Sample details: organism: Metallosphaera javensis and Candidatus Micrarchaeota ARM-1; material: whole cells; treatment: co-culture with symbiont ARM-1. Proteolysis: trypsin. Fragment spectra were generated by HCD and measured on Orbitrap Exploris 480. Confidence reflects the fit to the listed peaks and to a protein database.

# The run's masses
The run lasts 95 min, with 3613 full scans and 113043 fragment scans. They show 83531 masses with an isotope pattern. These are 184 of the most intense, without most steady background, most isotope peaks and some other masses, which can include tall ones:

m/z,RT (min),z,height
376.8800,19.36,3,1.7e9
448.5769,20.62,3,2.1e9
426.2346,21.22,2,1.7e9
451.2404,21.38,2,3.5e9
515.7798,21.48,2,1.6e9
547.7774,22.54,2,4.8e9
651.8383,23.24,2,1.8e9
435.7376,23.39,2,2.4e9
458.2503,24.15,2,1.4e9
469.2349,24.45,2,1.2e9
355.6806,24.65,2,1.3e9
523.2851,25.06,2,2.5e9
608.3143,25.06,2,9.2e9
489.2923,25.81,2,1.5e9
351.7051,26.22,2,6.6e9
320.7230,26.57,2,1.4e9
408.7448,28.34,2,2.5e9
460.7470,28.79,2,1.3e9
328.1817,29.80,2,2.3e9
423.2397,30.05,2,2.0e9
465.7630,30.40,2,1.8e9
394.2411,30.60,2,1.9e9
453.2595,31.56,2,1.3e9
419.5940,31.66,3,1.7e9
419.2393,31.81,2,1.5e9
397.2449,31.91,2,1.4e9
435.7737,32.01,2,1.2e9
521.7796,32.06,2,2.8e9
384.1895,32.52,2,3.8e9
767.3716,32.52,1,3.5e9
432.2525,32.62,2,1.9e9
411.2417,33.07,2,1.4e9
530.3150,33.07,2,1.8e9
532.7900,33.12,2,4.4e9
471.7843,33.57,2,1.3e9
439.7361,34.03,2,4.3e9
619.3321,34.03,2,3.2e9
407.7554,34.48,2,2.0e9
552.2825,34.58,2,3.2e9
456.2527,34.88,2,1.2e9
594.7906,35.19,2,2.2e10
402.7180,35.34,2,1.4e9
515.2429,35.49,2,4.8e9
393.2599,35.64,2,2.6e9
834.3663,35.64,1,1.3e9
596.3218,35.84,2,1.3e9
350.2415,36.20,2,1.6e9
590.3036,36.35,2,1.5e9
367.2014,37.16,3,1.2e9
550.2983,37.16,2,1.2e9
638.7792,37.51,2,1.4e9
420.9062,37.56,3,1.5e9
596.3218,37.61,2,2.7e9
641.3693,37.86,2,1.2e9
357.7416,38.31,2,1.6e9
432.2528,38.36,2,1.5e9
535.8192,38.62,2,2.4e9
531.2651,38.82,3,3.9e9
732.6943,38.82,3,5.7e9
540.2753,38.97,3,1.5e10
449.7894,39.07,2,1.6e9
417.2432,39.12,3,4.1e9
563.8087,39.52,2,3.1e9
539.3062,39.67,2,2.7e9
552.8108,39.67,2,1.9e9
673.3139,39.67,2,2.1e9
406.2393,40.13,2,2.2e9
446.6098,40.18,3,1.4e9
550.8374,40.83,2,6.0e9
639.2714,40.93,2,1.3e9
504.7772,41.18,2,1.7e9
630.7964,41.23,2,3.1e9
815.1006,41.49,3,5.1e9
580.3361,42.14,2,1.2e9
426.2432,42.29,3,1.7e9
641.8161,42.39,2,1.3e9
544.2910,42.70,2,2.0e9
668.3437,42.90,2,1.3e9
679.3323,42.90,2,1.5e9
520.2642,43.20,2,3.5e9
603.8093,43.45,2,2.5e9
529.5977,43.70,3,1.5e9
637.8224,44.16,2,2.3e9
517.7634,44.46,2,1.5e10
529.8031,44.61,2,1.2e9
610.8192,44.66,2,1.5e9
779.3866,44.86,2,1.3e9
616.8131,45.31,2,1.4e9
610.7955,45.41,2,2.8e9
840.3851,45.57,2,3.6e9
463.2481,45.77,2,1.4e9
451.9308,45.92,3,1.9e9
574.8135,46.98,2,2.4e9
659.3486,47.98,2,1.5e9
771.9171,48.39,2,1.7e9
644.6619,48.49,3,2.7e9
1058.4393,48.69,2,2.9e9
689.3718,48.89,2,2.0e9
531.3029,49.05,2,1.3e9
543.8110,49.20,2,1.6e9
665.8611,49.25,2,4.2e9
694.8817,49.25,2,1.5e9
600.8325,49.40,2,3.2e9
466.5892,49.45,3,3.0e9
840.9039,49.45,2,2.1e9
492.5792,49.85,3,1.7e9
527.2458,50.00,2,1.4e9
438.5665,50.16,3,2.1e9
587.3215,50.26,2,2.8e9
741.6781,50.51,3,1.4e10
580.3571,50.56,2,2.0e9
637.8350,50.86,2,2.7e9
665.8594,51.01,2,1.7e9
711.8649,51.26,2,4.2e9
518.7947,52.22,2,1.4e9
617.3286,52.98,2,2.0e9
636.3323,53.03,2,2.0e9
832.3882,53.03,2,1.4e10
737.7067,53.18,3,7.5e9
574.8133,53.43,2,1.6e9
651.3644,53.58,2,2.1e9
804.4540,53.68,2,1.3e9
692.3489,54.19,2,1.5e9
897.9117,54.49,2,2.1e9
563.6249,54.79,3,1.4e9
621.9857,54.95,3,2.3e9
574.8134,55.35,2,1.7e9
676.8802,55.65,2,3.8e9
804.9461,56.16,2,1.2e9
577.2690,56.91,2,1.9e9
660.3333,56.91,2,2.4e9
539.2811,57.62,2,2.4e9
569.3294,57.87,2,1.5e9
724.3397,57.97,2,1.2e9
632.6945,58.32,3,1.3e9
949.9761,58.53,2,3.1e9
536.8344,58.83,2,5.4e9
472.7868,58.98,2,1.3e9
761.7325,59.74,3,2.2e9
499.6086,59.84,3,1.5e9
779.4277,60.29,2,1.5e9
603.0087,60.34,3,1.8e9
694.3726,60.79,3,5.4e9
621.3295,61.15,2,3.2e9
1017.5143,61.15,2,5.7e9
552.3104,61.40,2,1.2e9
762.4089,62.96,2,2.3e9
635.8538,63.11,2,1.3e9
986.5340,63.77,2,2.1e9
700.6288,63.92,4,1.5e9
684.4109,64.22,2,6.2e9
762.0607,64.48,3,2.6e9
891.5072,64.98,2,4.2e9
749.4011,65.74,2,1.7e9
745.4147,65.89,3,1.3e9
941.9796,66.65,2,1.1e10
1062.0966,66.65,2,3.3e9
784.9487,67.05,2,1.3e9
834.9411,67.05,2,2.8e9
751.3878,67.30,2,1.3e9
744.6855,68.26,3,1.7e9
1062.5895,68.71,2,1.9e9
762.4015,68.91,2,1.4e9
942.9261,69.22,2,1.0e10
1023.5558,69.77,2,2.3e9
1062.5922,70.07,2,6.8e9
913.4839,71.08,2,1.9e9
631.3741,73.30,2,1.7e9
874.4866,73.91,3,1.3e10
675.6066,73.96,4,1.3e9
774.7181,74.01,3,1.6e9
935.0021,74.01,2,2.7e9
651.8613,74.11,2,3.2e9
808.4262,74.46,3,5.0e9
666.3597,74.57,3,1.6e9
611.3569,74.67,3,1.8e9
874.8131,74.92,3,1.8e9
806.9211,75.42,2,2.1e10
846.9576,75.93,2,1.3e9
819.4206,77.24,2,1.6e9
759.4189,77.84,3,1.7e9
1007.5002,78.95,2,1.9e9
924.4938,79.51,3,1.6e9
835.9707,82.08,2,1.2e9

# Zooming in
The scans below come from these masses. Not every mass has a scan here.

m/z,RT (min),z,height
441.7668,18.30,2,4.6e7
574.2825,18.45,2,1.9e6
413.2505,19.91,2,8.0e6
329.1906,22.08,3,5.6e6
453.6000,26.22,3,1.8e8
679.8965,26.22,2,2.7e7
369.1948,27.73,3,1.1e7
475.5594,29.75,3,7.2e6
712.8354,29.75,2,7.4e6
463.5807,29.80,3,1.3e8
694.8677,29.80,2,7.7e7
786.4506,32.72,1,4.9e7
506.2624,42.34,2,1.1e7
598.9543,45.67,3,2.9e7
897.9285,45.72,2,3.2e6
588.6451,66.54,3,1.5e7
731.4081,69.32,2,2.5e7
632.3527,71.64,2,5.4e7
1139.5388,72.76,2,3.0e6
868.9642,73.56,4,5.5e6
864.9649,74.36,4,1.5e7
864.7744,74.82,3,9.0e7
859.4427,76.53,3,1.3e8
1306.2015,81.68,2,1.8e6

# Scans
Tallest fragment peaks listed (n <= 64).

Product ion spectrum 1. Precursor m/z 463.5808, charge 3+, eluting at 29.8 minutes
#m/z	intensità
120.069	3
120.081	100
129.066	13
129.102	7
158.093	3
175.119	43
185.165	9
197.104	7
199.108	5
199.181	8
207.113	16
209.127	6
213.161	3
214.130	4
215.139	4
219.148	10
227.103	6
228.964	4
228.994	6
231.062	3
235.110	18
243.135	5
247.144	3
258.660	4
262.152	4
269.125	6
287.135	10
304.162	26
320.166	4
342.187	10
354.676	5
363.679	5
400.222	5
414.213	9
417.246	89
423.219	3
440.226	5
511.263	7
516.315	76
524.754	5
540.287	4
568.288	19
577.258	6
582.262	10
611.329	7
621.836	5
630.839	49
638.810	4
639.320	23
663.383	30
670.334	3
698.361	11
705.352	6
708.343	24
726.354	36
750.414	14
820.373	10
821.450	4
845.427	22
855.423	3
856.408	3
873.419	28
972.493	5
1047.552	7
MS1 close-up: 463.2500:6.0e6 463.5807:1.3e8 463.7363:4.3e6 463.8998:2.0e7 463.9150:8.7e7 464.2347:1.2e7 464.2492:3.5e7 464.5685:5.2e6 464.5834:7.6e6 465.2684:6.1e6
Peptide matches:
  GAGRPEASFVIER [0.99]
Peak identities: 120.081 Imm-F | 417.246 y3 | 516.315 y4 | 630.839 y11²⁺ | 175.119 y1 | 726.354 b8 | 663.383 y5 | 873.419 b9 | 304.162 y2 | 708.343 b8-H2O | 639.320 b7 | 845.427 a9 | 568.288 b6 | 235.110 int. SF | 207.113 int. SF-CO | 750.414 y6 | 129.066 b2 | 698.361 a8 | 219.148 int. FV-CO | 287.135 y2-NH3 | 342.187 b4 | 185.165 int. VI-CO | 1047.552 y9 | 611.329 a7 | 209.127 y3²⁺ | 227.103 int. PE | 400.222 y3-NH3 | 243.135 int. IE | 440.226 int. GRPE | 363.679 b8²⁺ | 199.108 int. PE-CO | 972.493 b10 | 621.836 y11-H2O²⁺ | 354.676 b8-H2O²⁺ | 821.450 y7 | 540.287 a6 | 215.139 int. IE-CO | 214.130 int. GR | 320.166 b7²⁺ | 258.660 y4²⁺ | 855.423 b9-H2O | 158.093 a3 | 213.161 int. VI | 247.144 int. FV

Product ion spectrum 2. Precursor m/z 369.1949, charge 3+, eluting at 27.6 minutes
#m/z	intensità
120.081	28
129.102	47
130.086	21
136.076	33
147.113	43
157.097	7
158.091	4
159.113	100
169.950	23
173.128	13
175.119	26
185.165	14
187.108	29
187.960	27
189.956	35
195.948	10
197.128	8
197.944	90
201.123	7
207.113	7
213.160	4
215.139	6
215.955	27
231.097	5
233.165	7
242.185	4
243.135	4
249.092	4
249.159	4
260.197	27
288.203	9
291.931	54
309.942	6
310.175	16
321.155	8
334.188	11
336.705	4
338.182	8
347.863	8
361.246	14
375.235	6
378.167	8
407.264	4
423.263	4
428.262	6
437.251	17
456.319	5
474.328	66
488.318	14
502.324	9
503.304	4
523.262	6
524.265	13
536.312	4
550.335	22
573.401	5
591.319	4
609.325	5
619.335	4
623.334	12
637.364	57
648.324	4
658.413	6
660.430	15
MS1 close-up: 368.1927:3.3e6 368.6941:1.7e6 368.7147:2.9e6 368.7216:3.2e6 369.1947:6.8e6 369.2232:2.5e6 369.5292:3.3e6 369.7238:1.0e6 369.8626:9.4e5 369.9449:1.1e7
Peptide matches: no reliable match

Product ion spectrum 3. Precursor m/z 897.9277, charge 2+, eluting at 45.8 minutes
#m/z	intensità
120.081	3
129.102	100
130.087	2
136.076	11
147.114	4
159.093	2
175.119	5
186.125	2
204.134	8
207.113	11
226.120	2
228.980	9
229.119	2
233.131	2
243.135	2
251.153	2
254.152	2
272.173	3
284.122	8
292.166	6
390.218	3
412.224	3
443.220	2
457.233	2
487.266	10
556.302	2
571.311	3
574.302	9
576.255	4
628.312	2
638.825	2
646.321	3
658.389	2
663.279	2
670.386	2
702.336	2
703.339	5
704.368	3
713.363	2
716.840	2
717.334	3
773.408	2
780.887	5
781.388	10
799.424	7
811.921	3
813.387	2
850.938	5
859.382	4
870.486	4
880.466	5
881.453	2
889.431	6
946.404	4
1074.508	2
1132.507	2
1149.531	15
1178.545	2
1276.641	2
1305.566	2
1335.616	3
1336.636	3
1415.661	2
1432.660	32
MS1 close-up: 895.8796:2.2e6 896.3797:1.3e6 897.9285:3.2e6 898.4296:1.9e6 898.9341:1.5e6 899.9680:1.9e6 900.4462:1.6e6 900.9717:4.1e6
Peptide matches:
  AYKPGEPYWESPWGK [0.99]
Peak identities: 129.102 y1-H2O | 1432.660 y12 | 1149.531 y9 | 136.076 Imm-Y | 207.113 a2 | 487.266 y4 | 574.302 y5 | 204.134 y2 | 889.431 y7 | 703.339 y6 | 780.887 y13²⁺ | 147.114 y1 | 412.224 int. KPGE | 1335.616 y11 | 646.321 b6 | 390.218 y3 | 186.125 y2-H2O | 716.840 y12²⁺ | 628.312 b6-H2O | 1415.661 y12-NH3 | 556.302 y5-H2O | 1132.507 y9-NH3 | 130.087 y1-NH3 | 663.279 int. PYWES | 159.093 Imm-W | 1074.508 b9-H2O

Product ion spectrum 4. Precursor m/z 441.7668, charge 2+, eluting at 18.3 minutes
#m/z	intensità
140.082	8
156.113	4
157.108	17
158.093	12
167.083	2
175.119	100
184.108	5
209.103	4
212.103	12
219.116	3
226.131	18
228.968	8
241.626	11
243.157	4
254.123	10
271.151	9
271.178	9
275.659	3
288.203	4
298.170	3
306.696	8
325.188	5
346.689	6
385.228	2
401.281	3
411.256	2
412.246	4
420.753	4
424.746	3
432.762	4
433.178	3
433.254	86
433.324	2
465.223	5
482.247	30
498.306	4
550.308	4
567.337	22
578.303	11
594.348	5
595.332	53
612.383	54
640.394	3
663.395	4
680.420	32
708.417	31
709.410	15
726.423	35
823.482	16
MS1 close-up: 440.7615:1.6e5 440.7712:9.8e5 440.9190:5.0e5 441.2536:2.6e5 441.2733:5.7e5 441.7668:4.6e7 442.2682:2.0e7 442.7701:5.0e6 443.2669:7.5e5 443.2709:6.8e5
Peptide matches:
  RNPNIIR [0.98]
Peak identities: 175.119 y1 | 433.254 parent-NH3²⁺ | 612.383 y5 | 595.332 b5 | 726.423 y6 | 680.420 a6 | 708.417 b6 | 482.247 b4 | 567.337 a5 | 157.108 y1-H2O | 158.093 y1-NH3 | 212.103 int. NP | 241.626 b4²⁺ | 578.303 b5-NH3 | 254.123 b2-NH3 | 271.151 b2 | 271.178 y2-NH3 | 306.696 y5²⁺ | 465.223 b4-NH3 | 184.108 int. NP-CO | 325.188 int. PNI | 498.306 y4-NH3 | 432.762 parent-H2O²⁺ | 243.157 a2 | 288.203 y2 | 298.170 b5²⁺

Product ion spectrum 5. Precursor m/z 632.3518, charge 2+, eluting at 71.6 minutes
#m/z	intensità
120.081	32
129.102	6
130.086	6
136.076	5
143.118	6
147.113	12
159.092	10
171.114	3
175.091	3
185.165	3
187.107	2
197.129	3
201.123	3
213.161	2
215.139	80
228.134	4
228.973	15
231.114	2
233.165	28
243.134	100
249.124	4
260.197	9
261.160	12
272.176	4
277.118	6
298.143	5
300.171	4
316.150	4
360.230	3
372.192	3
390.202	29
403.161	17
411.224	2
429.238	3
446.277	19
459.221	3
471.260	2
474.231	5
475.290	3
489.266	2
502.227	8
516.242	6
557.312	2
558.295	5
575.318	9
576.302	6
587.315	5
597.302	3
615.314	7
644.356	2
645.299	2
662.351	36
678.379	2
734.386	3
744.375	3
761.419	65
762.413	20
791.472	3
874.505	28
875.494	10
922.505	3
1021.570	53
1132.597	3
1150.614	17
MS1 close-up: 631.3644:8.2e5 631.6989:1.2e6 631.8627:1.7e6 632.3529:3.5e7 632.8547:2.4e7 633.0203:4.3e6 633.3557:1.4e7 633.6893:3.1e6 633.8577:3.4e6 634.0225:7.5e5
Peptide matches:
  IEFIVSEWIK [0.99]
Peak identities: 243.134 b2 | 215.139 a2 | 761.419 y6 | 1021.570 y8 | 662.351 y5 | 120.081 Imm-F | 390.202 b3 | 233.165 int. FI-CO | 874.505 y7 | 446.277 y3 | 1150.614 y9 | 403.161 int. SEW | 147.113 y1 | 261.160 int. FI | 159.092 Imm-W | 575.318 y4 | 260.197 y2 | 502.227 int. VSEW | 277.118 int. EF | 516.242 int. SEWI | 129.102 y1-H2O | 130.086 y1-NH3 | 558.295 y4-NH3 | 249.124 int. EF-CO | 316.150 int. VSE | 272.176 int. WI-CO | 300.171 int. WI | 1132.597 y9-H2O | 372.192 b3-H2O | 429.238 y7-NH3²⁺ | 360.230 int. FIV | 185.165 int. IV-CO | 557.312 y4-H2O | 213.161 int. IV | 187.107 int. VS

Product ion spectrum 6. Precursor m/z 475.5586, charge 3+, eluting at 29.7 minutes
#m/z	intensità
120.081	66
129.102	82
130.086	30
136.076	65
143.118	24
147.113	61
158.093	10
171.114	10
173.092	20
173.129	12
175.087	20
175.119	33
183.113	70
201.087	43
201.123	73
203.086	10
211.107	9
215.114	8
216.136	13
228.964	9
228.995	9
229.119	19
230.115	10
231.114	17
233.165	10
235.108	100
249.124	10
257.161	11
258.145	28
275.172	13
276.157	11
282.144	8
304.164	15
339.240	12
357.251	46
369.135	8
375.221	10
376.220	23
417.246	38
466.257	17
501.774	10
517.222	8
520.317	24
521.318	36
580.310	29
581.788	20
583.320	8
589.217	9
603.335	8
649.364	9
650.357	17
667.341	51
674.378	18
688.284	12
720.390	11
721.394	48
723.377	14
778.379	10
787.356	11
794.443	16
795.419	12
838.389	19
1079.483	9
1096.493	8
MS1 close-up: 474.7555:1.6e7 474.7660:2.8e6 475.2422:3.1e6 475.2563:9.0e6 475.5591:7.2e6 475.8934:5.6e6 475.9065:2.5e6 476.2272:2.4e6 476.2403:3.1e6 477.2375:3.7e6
Peptide matches:
  DFC(+57.02)AHGYVVTQK [0.99]
Peak identities: 235.108 a2 | 129.102 y1-H2O | 120.081 Imm-F | 136.076 Imm-Y | 147.113 y1 | 130.086 y1-NH3 | 258.145 y2-NH3 | 376.220 y3 | 581.788 y10²⁺ | 466.257 y8²⁺ | 794.443 y7 | 275.172 y2 | 720.390 y6-NH3 | 257.161 y2-H2O | 501.774 y9²⁺ | 369.135 int. C(+57.02)AH

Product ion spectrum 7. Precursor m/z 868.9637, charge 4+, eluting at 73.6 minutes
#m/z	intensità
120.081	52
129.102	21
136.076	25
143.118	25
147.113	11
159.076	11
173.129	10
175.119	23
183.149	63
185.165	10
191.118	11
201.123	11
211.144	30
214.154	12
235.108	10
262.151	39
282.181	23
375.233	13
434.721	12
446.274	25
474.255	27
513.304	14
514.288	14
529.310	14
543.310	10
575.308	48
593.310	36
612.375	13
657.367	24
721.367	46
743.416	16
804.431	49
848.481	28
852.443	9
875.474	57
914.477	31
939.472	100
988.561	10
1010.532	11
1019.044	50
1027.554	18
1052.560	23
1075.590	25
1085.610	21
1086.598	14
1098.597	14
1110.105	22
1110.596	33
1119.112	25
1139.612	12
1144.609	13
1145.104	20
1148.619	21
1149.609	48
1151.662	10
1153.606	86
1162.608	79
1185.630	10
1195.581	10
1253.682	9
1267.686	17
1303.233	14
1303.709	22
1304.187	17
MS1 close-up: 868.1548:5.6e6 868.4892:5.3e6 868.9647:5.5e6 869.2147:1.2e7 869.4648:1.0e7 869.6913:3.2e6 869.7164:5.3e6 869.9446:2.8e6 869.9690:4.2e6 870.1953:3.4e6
Peptide matches:
  AK(+14.02)IGEVMGNLASIQLRPEDLSSPIAFQM(+15.99)AISR [0.85]
  anything else [0.15]
Peak identities: 939.472 y8 | 1153.606 b22-H2O²⁺ | 1162.608 b22²⁺ | 183.149 int. PI-CO | 875.474 y8-CH4SO | 120.081 Imm-F | 1019.044 b19²⁺ | 804.431 y7-CH4SO | 575.308 y10²⁺ | 1149.609 y10 | 721.367 y6 | 262.151 y2 | 593.310 y5 | 1110.596 b21-NH3²⁺ | 914.477 b9 | 211.144 int. PI | 848.481 b16²⁺ | 1119.112 b21²⁺ | 1075.590 b20²⁺ | 446.274 y4 | 657.367 y6-CH4SO | 282.181 int. PIA | 1052.560 y9 | 175.119 y1 | 1110.105 b21-H2O²⁺ | 1085.610 y10-CH4SO | 1145.104 y20²⁺ 13C | 1027.554 b10 | 1267.686 b24²⁺ | 743.416 b7 | 529.310 y5-CH4SO | 514.288 b10²⁺ | 1098.597 b11 | 513.304 b5 | 1144.609 y20²⁺ | 375.233 y3 | 612.375 b6 | 434.721 y7²⁺ | 214.154 b2 | 159.076 int. AS | 1010.532 b10-NH3 | 201.123 int. SI | 1185.630 b12 | 988.561 y9-CH4SO | 543.310 y10-CH4SO²⁺ | 173.129 int. SI-CO

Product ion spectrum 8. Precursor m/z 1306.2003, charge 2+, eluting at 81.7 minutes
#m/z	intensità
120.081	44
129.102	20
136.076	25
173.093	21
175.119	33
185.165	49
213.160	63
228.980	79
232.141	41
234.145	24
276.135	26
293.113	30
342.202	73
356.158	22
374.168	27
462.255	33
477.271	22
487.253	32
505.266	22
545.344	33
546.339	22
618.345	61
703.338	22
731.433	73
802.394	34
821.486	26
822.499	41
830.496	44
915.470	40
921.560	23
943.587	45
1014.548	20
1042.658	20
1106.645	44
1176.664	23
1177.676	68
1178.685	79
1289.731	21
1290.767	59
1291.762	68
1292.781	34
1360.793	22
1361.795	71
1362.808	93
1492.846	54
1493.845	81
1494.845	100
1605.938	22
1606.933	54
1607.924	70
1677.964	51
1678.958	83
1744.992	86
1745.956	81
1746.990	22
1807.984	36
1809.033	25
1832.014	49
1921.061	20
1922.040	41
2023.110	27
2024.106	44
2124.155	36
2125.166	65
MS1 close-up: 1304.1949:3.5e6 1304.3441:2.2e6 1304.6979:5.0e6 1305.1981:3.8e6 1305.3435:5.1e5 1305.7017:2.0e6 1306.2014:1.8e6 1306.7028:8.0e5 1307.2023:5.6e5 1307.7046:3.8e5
Peptide matches:
  LVEYFQSPDFTELVLVLGVDLSK [0.99]
Peak identities: 1744.992 y16 | 731.433 y7 | 342.202 b3 | 213.160 b2 | 618.345 y6 | 1832.014 y17 | 185.165 a2 | 943.587 y9 | 830.496 y8 | 120.081 Imm-F | 462.255 y4 | 487.253 b4-H2O | 136.076 Imm-Y | 234.145 y2 | 505.266 b4 | 477.271 a4 | 129.102 y1-H2O | 1042.658 y10

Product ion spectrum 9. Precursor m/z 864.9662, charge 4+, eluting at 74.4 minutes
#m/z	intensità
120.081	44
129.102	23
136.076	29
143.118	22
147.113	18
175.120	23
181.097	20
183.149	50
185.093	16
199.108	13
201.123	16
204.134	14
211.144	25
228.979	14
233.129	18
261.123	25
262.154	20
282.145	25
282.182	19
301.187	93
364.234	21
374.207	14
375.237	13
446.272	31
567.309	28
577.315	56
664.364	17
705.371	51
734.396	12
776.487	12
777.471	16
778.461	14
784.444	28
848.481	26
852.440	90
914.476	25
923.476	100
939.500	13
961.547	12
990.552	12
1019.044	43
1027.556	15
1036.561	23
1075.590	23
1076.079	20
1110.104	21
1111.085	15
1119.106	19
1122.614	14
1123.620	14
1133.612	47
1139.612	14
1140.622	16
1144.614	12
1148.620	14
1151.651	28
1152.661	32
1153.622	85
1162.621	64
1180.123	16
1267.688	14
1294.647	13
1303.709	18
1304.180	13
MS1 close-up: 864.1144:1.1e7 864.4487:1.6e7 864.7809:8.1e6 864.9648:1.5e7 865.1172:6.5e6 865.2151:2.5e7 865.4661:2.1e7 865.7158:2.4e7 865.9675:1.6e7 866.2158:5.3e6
Relative to scan 7, this peptide measures about 15.99 Da lighter. Shared peaks include scan 7's b20²⁺, b21²⁺, b22²⁺, b24²⁺, y1, y2, y3 and y4. Shifted by that mass: that scan's y5 to 577.315, y6 to 705.371, y8 to 923.476, y9 to 1036.561, y10 to 1133.612.
Peptide matches:
  AK(+14.02)IGEVMGNLASIQLRPEDLSSPIAFQMAISR [0.60]
  AKIGE(+14.02)VMGNLASIQLRPEDLSSPIAFQMAISR [0.20]
  anything else [0.20]
The peaks do not settle the modification site.
Peak identities, taking the likeliest candidate: 923.476 y8 | 852.440 y7 | 1153.622 b22-H2O²⁺ | 1162.621 b22²⁺ | 577.315 y5 | 705.371 y6 | 183.149 int. PI-CO | 1133.612 y10 | 120.081 Imm-F | 1019.044 b19²⁺ | 446.272 y4 | 567.309 y10²⁺ | 848.481 b16²⁺ | 211.144 int. PI | 914.476 b9 | 1075.590 b20²⁺ | 1036.561 y9 | 175.120 y1 | 1110.104 b21-H2O²⁺ | 262.154 y2 | 1119.106 b21²⁺ | 282.182 int. PIA | 201.123 int. SI | 185.093 int. SP | 1180.123 y21²⁺ | 1027.556 b10 | 1267.688 b24²⁺ | 375.237 y3

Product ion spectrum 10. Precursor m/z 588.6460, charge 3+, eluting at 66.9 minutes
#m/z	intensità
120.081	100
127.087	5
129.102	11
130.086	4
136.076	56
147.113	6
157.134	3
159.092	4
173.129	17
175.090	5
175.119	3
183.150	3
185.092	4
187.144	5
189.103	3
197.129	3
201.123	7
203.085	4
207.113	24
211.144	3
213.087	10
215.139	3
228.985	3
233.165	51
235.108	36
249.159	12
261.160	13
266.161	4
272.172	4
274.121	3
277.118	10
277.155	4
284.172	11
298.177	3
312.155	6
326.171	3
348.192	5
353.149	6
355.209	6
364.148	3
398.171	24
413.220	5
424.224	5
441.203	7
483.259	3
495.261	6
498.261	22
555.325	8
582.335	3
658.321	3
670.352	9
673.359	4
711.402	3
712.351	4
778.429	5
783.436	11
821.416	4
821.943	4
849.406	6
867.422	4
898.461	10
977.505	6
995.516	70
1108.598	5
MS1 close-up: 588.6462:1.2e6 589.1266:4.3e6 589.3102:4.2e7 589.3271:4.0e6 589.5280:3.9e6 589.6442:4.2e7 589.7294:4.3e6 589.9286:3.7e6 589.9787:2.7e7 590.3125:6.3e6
Peptide matches:
  TVGAGPWDWLVIGQHK [0.90]
Peak identities: 173.129 a2 | 129.102 y1-H2O | 284.172 y2 | 201.123 b2 | 147.113 y1 | 159.092 Imm-W | 266.161 y2-H2O | 130.086 y1-NH3 | 483.259 b6 | 582.335 y5
Further peaks fit a co-eluting peptide: FIYAYIPDIDSLAHK, 3+, precursor 589.31. Ions: 261.160 b2 | 355.209 y3 | 424.224 b3 | 495.261 b4 | 555.325 y5 | 658.321 b5 | 670.352 y6 | 783.436 y7 | 898.461 y8 | 995.516 y9 | 1108.598 y10

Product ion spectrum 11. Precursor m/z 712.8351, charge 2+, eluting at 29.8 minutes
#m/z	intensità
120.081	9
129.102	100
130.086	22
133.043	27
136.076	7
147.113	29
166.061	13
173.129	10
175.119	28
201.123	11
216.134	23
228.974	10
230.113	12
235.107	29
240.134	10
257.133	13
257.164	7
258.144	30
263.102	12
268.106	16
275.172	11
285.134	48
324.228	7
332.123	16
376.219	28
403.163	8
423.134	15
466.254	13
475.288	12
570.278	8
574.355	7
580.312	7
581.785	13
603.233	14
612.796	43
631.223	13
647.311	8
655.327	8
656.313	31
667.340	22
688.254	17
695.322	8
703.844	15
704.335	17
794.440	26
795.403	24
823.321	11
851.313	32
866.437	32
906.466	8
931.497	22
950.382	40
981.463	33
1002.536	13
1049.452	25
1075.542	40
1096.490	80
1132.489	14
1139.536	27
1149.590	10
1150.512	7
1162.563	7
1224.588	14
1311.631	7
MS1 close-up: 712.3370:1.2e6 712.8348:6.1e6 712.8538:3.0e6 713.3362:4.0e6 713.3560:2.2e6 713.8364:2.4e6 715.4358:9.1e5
Same neutral mass as scan 6, in a different charge state and at about the same time. The peaks in common include that scan's y1, y2, y3, y7, y8²⁺ and y10²⁺.
Peptide matches:
  DFC(+57.02)AHGYVVTQK [0.99]
Peak identities: 129.102 y1-H2O | 950.382 b8 | 851.313 b7 | 258.144 y2-NH3 | 147.113 y1 | 235.107 a2 | 376.219 y3 | 133.043 Imm-C(cam) | 794.440 y7 | 1049.452 b9 | 931.497 y8 | 130.086 y1-NH3 | 688.254 b6 | 423.134 b3 | 603.233 a5 | 1132.489 b10-H2O | 466.254 y8²⁺ | 1002.536 y9 | 581.785 y10²⁺ | 631.223 b5 | 263.102 b2 | 475.288 y4 | 823.321 a7 | 275.172 y2 | 120.081 Imm-F | 655.327 y11²⁺ | 1162.563 y10 | 574.355 y5 | 136.076 Imm-Y

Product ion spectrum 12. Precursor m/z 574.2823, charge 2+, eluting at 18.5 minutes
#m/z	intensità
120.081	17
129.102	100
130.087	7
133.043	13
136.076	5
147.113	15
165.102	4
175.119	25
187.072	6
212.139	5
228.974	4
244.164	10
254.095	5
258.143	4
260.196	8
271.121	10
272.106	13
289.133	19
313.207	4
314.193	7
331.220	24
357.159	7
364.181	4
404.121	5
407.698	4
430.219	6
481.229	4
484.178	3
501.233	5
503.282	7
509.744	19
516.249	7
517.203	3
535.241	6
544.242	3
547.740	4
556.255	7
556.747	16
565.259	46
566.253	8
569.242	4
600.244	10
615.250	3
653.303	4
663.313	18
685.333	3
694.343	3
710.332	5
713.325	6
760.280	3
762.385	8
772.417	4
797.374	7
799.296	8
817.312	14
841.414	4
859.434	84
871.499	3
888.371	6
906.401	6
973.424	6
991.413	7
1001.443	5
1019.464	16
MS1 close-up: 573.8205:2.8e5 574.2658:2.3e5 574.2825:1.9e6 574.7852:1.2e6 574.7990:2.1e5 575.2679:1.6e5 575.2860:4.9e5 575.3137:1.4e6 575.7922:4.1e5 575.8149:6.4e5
Peptide matches:
  KC(+57.02)PVC(+57.02)GGELK [0.99]
Peak identities: 129.102 y1-H2O | 859.434 y8 | 289.133 b2 | 663.313 y6 | 1019.464 y9 | 147.113 y1 | 272.106 b2-NH3 | 133.043 Imm-C(cam) | 600.244 int. PVC(+57.02)GGE | 271.121 b2-H2O | 762.385 y7 | 260.196 y2 | 130.087 y1-NH3 | 503.282 y5 | 357.159 int. C(+57.02)PV | 888.371 b8 | 430.219 y8²⁺ | 501.233 b9²⁺ | 404.121 int. C(+57.02)GGE

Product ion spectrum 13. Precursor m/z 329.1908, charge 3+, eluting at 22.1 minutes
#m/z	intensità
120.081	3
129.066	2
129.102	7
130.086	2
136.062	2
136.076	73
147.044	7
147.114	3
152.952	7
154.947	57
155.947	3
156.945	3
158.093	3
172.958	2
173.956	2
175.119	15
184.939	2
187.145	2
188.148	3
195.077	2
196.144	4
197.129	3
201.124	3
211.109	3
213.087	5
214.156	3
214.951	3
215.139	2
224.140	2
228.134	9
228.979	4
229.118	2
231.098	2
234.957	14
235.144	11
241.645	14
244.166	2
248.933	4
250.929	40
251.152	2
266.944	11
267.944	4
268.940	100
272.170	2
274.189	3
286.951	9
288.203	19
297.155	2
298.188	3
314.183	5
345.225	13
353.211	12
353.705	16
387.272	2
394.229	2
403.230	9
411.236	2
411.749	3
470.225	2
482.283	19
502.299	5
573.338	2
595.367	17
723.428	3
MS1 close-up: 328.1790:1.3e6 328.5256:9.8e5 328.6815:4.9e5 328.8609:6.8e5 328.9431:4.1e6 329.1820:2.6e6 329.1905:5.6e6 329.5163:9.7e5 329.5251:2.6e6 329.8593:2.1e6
Peptide matches:
  YVQIHAVR [0.99]
Peak identities: 136.076 Imm-Y | 482.283 y4 | 595.367 y5 | 353.705 y6-NH3²⁺ | 175.119 y1 | 241.645 y4²⁺ | 345.225 y3 | 235.144 a2 | 298.188 y5²⁺ | 158.093 y1-NH3 | 274.189 y2 | 411.749 y7²⁺ | 723.428 y6

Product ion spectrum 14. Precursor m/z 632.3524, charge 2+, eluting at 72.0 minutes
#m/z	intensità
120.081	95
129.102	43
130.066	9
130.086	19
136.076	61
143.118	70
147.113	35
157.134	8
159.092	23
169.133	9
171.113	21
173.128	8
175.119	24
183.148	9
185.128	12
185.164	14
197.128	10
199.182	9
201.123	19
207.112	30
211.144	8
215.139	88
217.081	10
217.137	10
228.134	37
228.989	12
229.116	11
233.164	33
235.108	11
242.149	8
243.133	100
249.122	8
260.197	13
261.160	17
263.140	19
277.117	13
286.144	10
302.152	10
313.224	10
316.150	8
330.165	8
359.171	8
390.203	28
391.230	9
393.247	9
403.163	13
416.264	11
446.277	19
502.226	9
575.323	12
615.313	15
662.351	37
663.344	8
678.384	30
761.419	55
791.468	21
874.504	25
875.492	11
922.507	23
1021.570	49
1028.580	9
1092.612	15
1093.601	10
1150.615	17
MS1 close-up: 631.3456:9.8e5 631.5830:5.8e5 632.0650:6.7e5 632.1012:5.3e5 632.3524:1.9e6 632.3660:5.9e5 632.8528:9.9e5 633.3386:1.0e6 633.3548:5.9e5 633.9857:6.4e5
The same precursor as scan 5 and at about the same time. Shared peaks include that scan's y2, y3, y4, y5, y6, y7, y8 and y9.
Peptide matches:
  IEFIVSEWIK [0.99]
Peak identities: 243.133 b2 | 120.081 Imm-F | 215.139 a2 | 761.419 y6 | 1021.570 y8 | 129.102 y1-H2O | 662.351 y5 | 147.113 y1 | 233.164 int. FI-CO | 390.203 b3 | 874.504 y7 | 159.092 Imm-W | 130.086 y1-NH3 | 446.277 y3 | 1150.615 y9 | 261.160 int. FI | 260.197 y2 | 403.163 int. SEW | 277.117 int. EF | 575.323 y4 | 217.081 int. SE | 502.226 int. VSEW | 249.122 int. EF-CO | 316.150 int. VSE

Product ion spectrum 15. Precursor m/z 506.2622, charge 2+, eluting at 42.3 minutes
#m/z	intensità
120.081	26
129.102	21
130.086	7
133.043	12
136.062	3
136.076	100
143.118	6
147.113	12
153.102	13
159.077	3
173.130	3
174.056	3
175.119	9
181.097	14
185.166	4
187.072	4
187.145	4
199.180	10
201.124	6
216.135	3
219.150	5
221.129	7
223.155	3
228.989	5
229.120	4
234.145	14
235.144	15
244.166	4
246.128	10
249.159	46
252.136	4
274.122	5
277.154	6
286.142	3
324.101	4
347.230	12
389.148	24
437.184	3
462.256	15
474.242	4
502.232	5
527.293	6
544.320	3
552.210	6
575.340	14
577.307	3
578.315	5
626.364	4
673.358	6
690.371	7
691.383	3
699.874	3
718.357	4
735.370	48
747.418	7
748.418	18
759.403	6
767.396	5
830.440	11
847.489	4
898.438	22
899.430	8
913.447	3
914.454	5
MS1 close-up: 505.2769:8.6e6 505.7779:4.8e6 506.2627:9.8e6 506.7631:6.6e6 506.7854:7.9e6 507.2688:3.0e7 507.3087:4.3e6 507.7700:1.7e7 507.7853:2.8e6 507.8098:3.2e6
Peptide matches:
  LYC(+57.02)IDLSK [0.99]
Peak identities: 136.076 Imm-Y | 735.370 y6 | 249.159 a2 | 389.148 int. C(+57.02)ID | 898.438 y7 | 129.102 y1-H2O | 462.256 y4 | 575.340 y5 | 234.145 y2 | 347.230 y3 | 147.113 y1 | 133.043 Imm-C(cam) | 246.128 int. C(+57.02)I-CO | 130.086 y1-NH3 | 552.210 int. YC(+57.02)ID | 201.124 int. LS | 277.154 b2 | 274.122 int. C(+57.02)I | 502.232 int. C(+57.02)IDL | 324.101 int. YC(+57.02) | 229.120 int. ID | 437.184 b3 | 216.135 y2-H2O | 173.130 int. LS-CO

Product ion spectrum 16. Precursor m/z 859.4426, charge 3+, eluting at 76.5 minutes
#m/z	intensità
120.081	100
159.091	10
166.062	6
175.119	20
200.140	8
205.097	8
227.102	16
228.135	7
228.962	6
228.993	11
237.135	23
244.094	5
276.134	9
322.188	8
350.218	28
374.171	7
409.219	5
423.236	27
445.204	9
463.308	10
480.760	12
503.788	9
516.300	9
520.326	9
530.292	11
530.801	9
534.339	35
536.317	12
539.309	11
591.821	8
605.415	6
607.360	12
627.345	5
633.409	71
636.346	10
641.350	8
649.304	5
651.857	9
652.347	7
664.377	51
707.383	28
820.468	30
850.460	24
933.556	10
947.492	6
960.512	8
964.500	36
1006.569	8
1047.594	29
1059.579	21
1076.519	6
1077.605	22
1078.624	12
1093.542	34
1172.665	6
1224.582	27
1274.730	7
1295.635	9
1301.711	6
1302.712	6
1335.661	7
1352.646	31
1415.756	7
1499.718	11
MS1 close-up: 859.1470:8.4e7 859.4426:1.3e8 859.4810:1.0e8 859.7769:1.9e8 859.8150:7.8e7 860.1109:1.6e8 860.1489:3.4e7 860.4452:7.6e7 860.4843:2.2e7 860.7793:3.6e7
Peptide matches:
  VHLIAVPEFAFGAMENWGAITFR [0.99]
Peak identities: 120.081 Imm-F | 633.409 b6 | 664.377 y6 | 964.500 y8 | 534.339 b5 | 1093.542 y9 | 1352.646 y12 | 350.218 b3 | 423.236 y3 | 1224.582 y10 | 850.460 y7 | 237.135 b2 | 1077.605 b10 | 175.119 y1 | 227.102 int. PE | 607.360 y5 | 536.317 y4 | 539.309 b10²⁺ | 1499.718 y13 | 463.308 b4 | 159.091 Imm-W | 276.134 int. AFG | 1295.635 y11 | 503.788 b9²⁺ | 641.350 b12²⁺ | 205.097 int. FG | 1006.569 b9 | 322.188 y2 | 374.171 int. PEF | 605.415 a6 | 1076.519 y9-NH3 | 244.094 int. EN

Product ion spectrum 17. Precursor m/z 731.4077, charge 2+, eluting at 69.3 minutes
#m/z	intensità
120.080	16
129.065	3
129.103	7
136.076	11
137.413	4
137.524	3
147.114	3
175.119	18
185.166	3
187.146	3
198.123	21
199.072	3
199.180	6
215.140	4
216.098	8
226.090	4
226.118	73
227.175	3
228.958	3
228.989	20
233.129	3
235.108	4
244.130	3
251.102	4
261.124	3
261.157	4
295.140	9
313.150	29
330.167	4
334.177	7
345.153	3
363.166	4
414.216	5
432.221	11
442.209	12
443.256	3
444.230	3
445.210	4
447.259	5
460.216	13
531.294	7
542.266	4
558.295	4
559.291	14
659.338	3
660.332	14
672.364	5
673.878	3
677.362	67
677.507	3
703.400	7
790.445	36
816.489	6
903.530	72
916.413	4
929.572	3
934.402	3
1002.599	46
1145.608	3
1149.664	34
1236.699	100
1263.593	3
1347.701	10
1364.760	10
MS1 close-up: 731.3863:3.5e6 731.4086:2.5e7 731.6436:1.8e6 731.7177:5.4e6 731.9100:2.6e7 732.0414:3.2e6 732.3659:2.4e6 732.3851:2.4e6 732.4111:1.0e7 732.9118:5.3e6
Peptide matches:
  PQSFVIIPYLER [0.99]
Peak identities: 1236.699 y10 | 226.118 b2 | 903.530 y7 | 677.362 y5 | 1002.599 y8 | 790.445 y6 | 1149.664 y9 | 313.150 b3 | 198.123 a2 | 175.119 y1 | 120.080 Imm-F | 660.332 y5-NH3 | 559.291 b5 | 460.216 b4 | 442.209 b4-H2O | 136.076 Imm-Y | 432.221 a4 | 1364.760 y11 | 295.140 b3-H2O | 216.098 int. QS | 531.294 a5 | 334.177 int. SFV | 199.180 int. II-CO | 447.259 int. SFVI | 235.108 int. SF | 542.266 b5-NH3 | 363.166 int. QSF | 261.124 int. PY | 673.878 y11-H2O²⁺ | 345.153 int. QSF-H2O | 227.175 int. II | 233.129 int. PY-CO

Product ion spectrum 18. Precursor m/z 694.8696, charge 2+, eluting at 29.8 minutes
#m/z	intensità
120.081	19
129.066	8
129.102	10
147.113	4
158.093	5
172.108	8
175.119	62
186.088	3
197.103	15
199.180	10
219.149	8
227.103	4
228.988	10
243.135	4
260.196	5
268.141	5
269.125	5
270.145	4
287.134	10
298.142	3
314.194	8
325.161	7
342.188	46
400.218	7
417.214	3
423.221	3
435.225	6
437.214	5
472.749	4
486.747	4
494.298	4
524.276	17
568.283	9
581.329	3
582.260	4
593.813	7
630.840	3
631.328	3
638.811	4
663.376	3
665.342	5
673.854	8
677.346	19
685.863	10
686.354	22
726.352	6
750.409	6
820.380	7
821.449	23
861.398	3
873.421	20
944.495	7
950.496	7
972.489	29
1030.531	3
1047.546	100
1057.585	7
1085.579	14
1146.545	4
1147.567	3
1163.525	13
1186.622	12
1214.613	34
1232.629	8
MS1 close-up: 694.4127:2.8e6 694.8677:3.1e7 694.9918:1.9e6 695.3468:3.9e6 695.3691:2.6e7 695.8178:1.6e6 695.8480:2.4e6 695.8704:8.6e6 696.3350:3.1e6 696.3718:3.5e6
The same neutral mass as scan 1, in a different charge state and at about the same time. Shared peaks include scan 1's b9, b10, y1, y5, y6, y7, y9 and y11²⁺.
Peptide matches:
  GAGRPEASFVIER [0.99]
Peak identities: 1047.546 y9 | 175.119 y1 | 342.188 b4 | 1214.613 b12 | 972.489 b10 | 821.449 y7 | 686.354 parent-NH3²⁺ | 873.421 b9 | 120.081 Imm-F | 524.276 y9²⁺ | 1085.579 b11 | 1186.622 y10-NH3 | 685.863 parent-H2O²⁺ | 287.134 y2-NH3 | 568.283 b6 | 129.066 b2 | 314.194 a4 | 950.496 y8 | 593.813 y10-NH3²⁺ | 400.218 y3-NH3 | 325.161 b4-NH3 | 1057.585 a11 | 944.495 a10 | 750.409 y6 | 726.352 b8 | 158.093 a3 | 437.214 b9²⁺ | 227.103 int. PE | 243.135 int. IE | 486.747 b10²⁺ | 186.088 b3 | 298.142 int. PEA | 1030.531 y9-NH3 | 663.376 y5 | 630.840 y11²⁺

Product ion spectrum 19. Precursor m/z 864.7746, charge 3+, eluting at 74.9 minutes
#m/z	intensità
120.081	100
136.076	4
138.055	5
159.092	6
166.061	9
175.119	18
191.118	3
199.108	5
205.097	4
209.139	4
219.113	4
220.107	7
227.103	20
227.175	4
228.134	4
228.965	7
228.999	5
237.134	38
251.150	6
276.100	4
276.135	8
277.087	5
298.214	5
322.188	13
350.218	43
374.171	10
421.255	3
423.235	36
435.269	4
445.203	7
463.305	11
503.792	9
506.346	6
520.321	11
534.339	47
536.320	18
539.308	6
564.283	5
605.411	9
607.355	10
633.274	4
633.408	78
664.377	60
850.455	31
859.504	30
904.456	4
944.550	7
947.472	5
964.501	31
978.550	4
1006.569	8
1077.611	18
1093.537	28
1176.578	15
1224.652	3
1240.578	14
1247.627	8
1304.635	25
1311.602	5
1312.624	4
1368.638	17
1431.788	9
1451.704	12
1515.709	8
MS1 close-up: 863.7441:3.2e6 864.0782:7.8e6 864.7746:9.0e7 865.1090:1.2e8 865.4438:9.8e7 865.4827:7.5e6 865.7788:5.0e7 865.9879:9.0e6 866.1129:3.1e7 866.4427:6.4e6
Relative to scan 16, the neutral mass is about 16.00 Da heavier. Shared peaks include scan 16's y2, y3, y4, y5, y6, y7, y8 and y9. Shifted by that mass: that scan's y10 to 1240.578, y11 to 1311.602, y12 to 1368.638, y13 to 1515.709.
Peptide matches:
  VHLIAVPEFAFGAM(+15.99)ENWGAITFR [0.99]
Peak identities: 120.081 Imm-F | 633.408 b6 | 664.377 y6 | 534.339 b5 | 350.218 b3 | 237.134 b2 | 423.235 y3 | 850.455 y7 | 964.501 y8 | 859.504 b8 | 1093.537 y9 | 1304.635 y12-CH4SO | 227.103 int. PE | 1077.611 b10 | 175.119 y1 | 536.320 y4 | 1368.638 y12 | 1176.578 y10-CH4SO | 1240.578 y10 | 322.188 y2 | 1451.704 y13-CH4SO | 463.305 b4 | 374.171 int. PEF | 607.355 y5 | 605.411 a6 | 503.792 b9²⁺ | 276.135 int. AFG | 1515.709 y13 | 1006.569 b9 | 251.150 int. HL | 159.092 Imm-W | 506.346 a5 | 539.308 b10²⁺ | 277.087 int. M(+15.99)E | 199.108 int. PE-CO | 1311.602 y11 | 298.214 int. LIA | 947.472 y8-NH3 | 435.269 int. HLIA | 227.175 int. LI | 219.113 int. FA | 209.139 a2 | 205.097 int. FG | 276.100 int. GAM(+15.99) | 421.255 b8-H2O²⁺ | 191.118 int. FA-CO

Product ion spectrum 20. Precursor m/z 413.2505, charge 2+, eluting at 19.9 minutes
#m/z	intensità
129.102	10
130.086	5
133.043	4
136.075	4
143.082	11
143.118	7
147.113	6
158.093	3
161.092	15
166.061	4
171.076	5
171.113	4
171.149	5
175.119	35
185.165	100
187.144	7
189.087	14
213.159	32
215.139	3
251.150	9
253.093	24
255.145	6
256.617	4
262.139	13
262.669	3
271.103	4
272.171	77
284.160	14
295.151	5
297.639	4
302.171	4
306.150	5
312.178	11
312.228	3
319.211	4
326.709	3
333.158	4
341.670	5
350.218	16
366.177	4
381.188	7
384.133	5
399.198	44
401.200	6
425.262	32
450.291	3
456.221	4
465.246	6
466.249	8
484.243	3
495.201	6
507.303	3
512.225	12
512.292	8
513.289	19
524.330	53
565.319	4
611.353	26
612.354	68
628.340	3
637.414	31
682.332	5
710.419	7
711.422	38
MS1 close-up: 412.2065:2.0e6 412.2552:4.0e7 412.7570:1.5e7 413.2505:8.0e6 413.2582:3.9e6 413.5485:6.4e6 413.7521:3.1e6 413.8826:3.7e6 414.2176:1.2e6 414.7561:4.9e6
Peptide matches:
  STLVIHR [0.99]
Peak identities: 524.330 y4 | 175.119 y1 | 425.262 y3 | 637.414 y5 | 350.218 int. VIH | 161.092 a2 | 284.160 b3-H2O | 189.087 b2 | 312.178 y2 | 171.076 b2-H2O | 295.151 y2-NH3 | 319.211 y5²⁺ | 302.171 b3 | 262.669 y4²⁺ | 158.093 y1-NH3 | 507.303 y4-NH3

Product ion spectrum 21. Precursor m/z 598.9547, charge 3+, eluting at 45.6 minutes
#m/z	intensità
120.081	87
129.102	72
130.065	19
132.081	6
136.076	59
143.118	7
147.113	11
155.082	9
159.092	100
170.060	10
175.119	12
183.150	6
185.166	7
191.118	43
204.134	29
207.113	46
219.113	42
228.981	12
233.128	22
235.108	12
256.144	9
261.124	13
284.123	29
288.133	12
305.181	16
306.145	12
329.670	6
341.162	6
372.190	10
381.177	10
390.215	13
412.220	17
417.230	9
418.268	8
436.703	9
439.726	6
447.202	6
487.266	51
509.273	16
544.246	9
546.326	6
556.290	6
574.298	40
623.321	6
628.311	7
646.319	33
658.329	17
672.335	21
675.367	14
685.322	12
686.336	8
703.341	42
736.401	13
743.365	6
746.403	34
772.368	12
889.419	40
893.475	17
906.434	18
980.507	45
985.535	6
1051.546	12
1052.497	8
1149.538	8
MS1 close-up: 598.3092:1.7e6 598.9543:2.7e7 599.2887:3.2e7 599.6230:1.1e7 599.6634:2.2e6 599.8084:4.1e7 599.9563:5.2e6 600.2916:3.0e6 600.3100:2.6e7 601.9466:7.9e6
The same neutral mass as scan 3, at another charge and at about the same time. Shared peaks include scan 3's y1, y2, y3, y4, y5, y6, y7 and y9.
Peptide matches:
  AYKPGEPYWESPWGK [0.99]
Peak identities: 159.092 Imm-W | 129.102 y1-H2O | 136.076 Imm-Y | 487.266 y4 | 207.113 a2 | 703.341 y6 | 889.419 y7 | 574.298 y5 | 646.319 b6 | 284.123 int. PGE | 204.134 y2 | 233.128 int. PY-CO | 906.434 b8 | 412.220 int. KPGE | 261.124 int. PY | 390.215 y3 | 772.368 y13-NH3²⁺ | 235.108 b2 | 147.113 y1 | 381.177 int. PGEP | 372.190 b7²⁺ | 155.082 int. PG | 436.703 y7-NH3²⁺ | 1149.538 y9 | 628.311 b6-H2O | 447.202 int. PYW | 743.365 b7 | 556.290 y5-H2O | 341.162 int. PWG

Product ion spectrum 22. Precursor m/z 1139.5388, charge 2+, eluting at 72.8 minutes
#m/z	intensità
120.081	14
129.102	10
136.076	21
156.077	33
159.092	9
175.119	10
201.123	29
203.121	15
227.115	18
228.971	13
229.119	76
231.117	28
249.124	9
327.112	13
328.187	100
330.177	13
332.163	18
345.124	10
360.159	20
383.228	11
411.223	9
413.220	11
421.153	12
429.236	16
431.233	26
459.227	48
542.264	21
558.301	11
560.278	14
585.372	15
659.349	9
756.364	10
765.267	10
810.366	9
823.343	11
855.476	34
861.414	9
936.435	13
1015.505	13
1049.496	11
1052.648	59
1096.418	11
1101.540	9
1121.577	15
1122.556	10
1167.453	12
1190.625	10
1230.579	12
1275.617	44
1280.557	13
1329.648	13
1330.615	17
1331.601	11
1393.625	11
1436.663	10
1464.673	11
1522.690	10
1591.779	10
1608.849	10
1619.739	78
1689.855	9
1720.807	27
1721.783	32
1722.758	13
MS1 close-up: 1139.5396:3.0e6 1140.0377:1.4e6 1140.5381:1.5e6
Peptide matches:
  VEVMVTPSC(+57.02)PYC(+57.02)PYAALLAH [0.99]
Peak identities: 328.187 b3 | 1619.739 y14 | 229.119 b2 | 459.227 b4 | 1275.617 y11 | 855.476 y8 | 156.077 y1 | 201.123 a2 | 231.117 int. VM | 1720.807 y15 | 431.233 a4 | 136.076 Imm-Y | 360.159 int. EVM | 332.163 int. MVT | 227.115 y2 | 203.121 int. VM-CO | 327.112 int. PSC(+57.02)-H2O | 1015.505 y9 | 421.153 int. C(+57.02)PY | 558.301 b5 | 765.267 int. PSC(+57.02)PYC(+57.02) | 1522.690 y13 | 345.124 int. PSC(+57.02) | 810.366 y14²⁺ | 659.349 b6

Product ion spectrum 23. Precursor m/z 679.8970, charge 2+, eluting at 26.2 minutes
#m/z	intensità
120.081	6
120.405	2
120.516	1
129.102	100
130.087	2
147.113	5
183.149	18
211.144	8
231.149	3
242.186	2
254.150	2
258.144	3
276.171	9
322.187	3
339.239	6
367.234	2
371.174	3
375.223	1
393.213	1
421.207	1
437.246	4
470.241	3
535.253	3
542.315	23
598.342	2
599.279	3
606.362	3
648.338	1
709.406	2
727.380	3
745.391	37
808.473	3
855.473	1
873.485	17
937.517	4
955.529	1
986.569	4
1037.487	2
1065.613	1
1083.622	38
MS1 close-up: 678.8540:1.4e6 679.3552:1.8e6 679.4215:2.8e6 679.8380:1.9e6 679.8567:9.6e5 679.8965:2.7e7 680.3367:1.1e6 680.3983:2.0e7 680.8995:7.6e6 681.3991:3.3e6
Peptide matches:
  FKPIKPLC(+57.02)VEK [0.99]
Peak identities: 129.102 y1-H2O | 745.391 y6 | 183.149 int. PI-CO | 873.485 y7 | 276.171 b2 | 211.144 int. PI | 120.081 Imm-F | 339.239 int. KPI | 147.113 y1 | 986.569 y8 | 437.246 y7²⁺ | 535.253 y4 | 371.174 int. PLC(+57.02) | 258.144 y2-H2O | 727.380 y6-H2O | 606.362 y10²⁺ | 470.241 int. PLC(+57.02)V | 130.087 y1-NH3 | 242.186 int. IK | 709.406 int. PIKPLC(+57.02) | 648.338 y5 | 855.473 y7-H2O | 375.223 y3

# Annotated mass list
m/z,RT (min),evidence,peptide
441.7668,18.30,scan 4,RNPNIIR
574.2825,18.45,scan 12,KC(+57.02)PVC(+57.02)GGELK
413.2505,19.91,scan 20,STLVIHR
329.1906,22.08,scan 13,YVQIHAVR
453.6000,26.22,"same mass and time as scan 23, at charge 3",FKPIKPLC(+57.02)VEK
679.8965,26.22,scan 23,FKPIKPLC(+57.02)VEK
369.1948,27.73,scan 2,not assigned
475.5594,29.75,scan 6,DFC(+57.02)AHGYVVTQK
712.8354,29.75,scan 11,DFC(+57.02)AHGYVVTQK
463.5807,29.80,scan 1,GAGRPEASFVIER
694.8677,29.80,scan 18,GAGRPEASFVIER
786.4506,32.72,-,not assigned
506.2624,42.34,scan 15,LYC(+57.02)IDLSK
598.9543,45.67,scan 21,AYKPGEPYWESPWGK
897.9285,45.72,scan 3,AYKPGEPYWESPWGK
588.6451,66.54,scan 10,TVGAGPWDWLVIGQHK
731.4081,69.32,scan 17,PQSFVIIPYLER
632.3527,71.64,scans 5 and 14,IEFIVSEWIK
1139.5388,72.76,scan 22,VEVMVTPSC(+57.02)PYC(+57.02)PYAALLAH
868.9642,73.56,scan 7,AK(+14.02)IGEVMGNLASIQLRPEDLSSPIAFQM(+15.99)AISR
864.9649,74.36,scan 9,AK(+14.02)IGEVMGNLASIQLRPEDLSSPIAFQMAISR (uncertain)
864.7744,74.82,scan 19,VHLIAVPEFAFGAM(+15.99)ENWGAITFR
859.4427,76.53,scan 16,VHLIAVPEFAFGAMENWGAITFR
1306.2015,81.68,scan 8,LVEYFQSPDFTELVLVLGVDLSK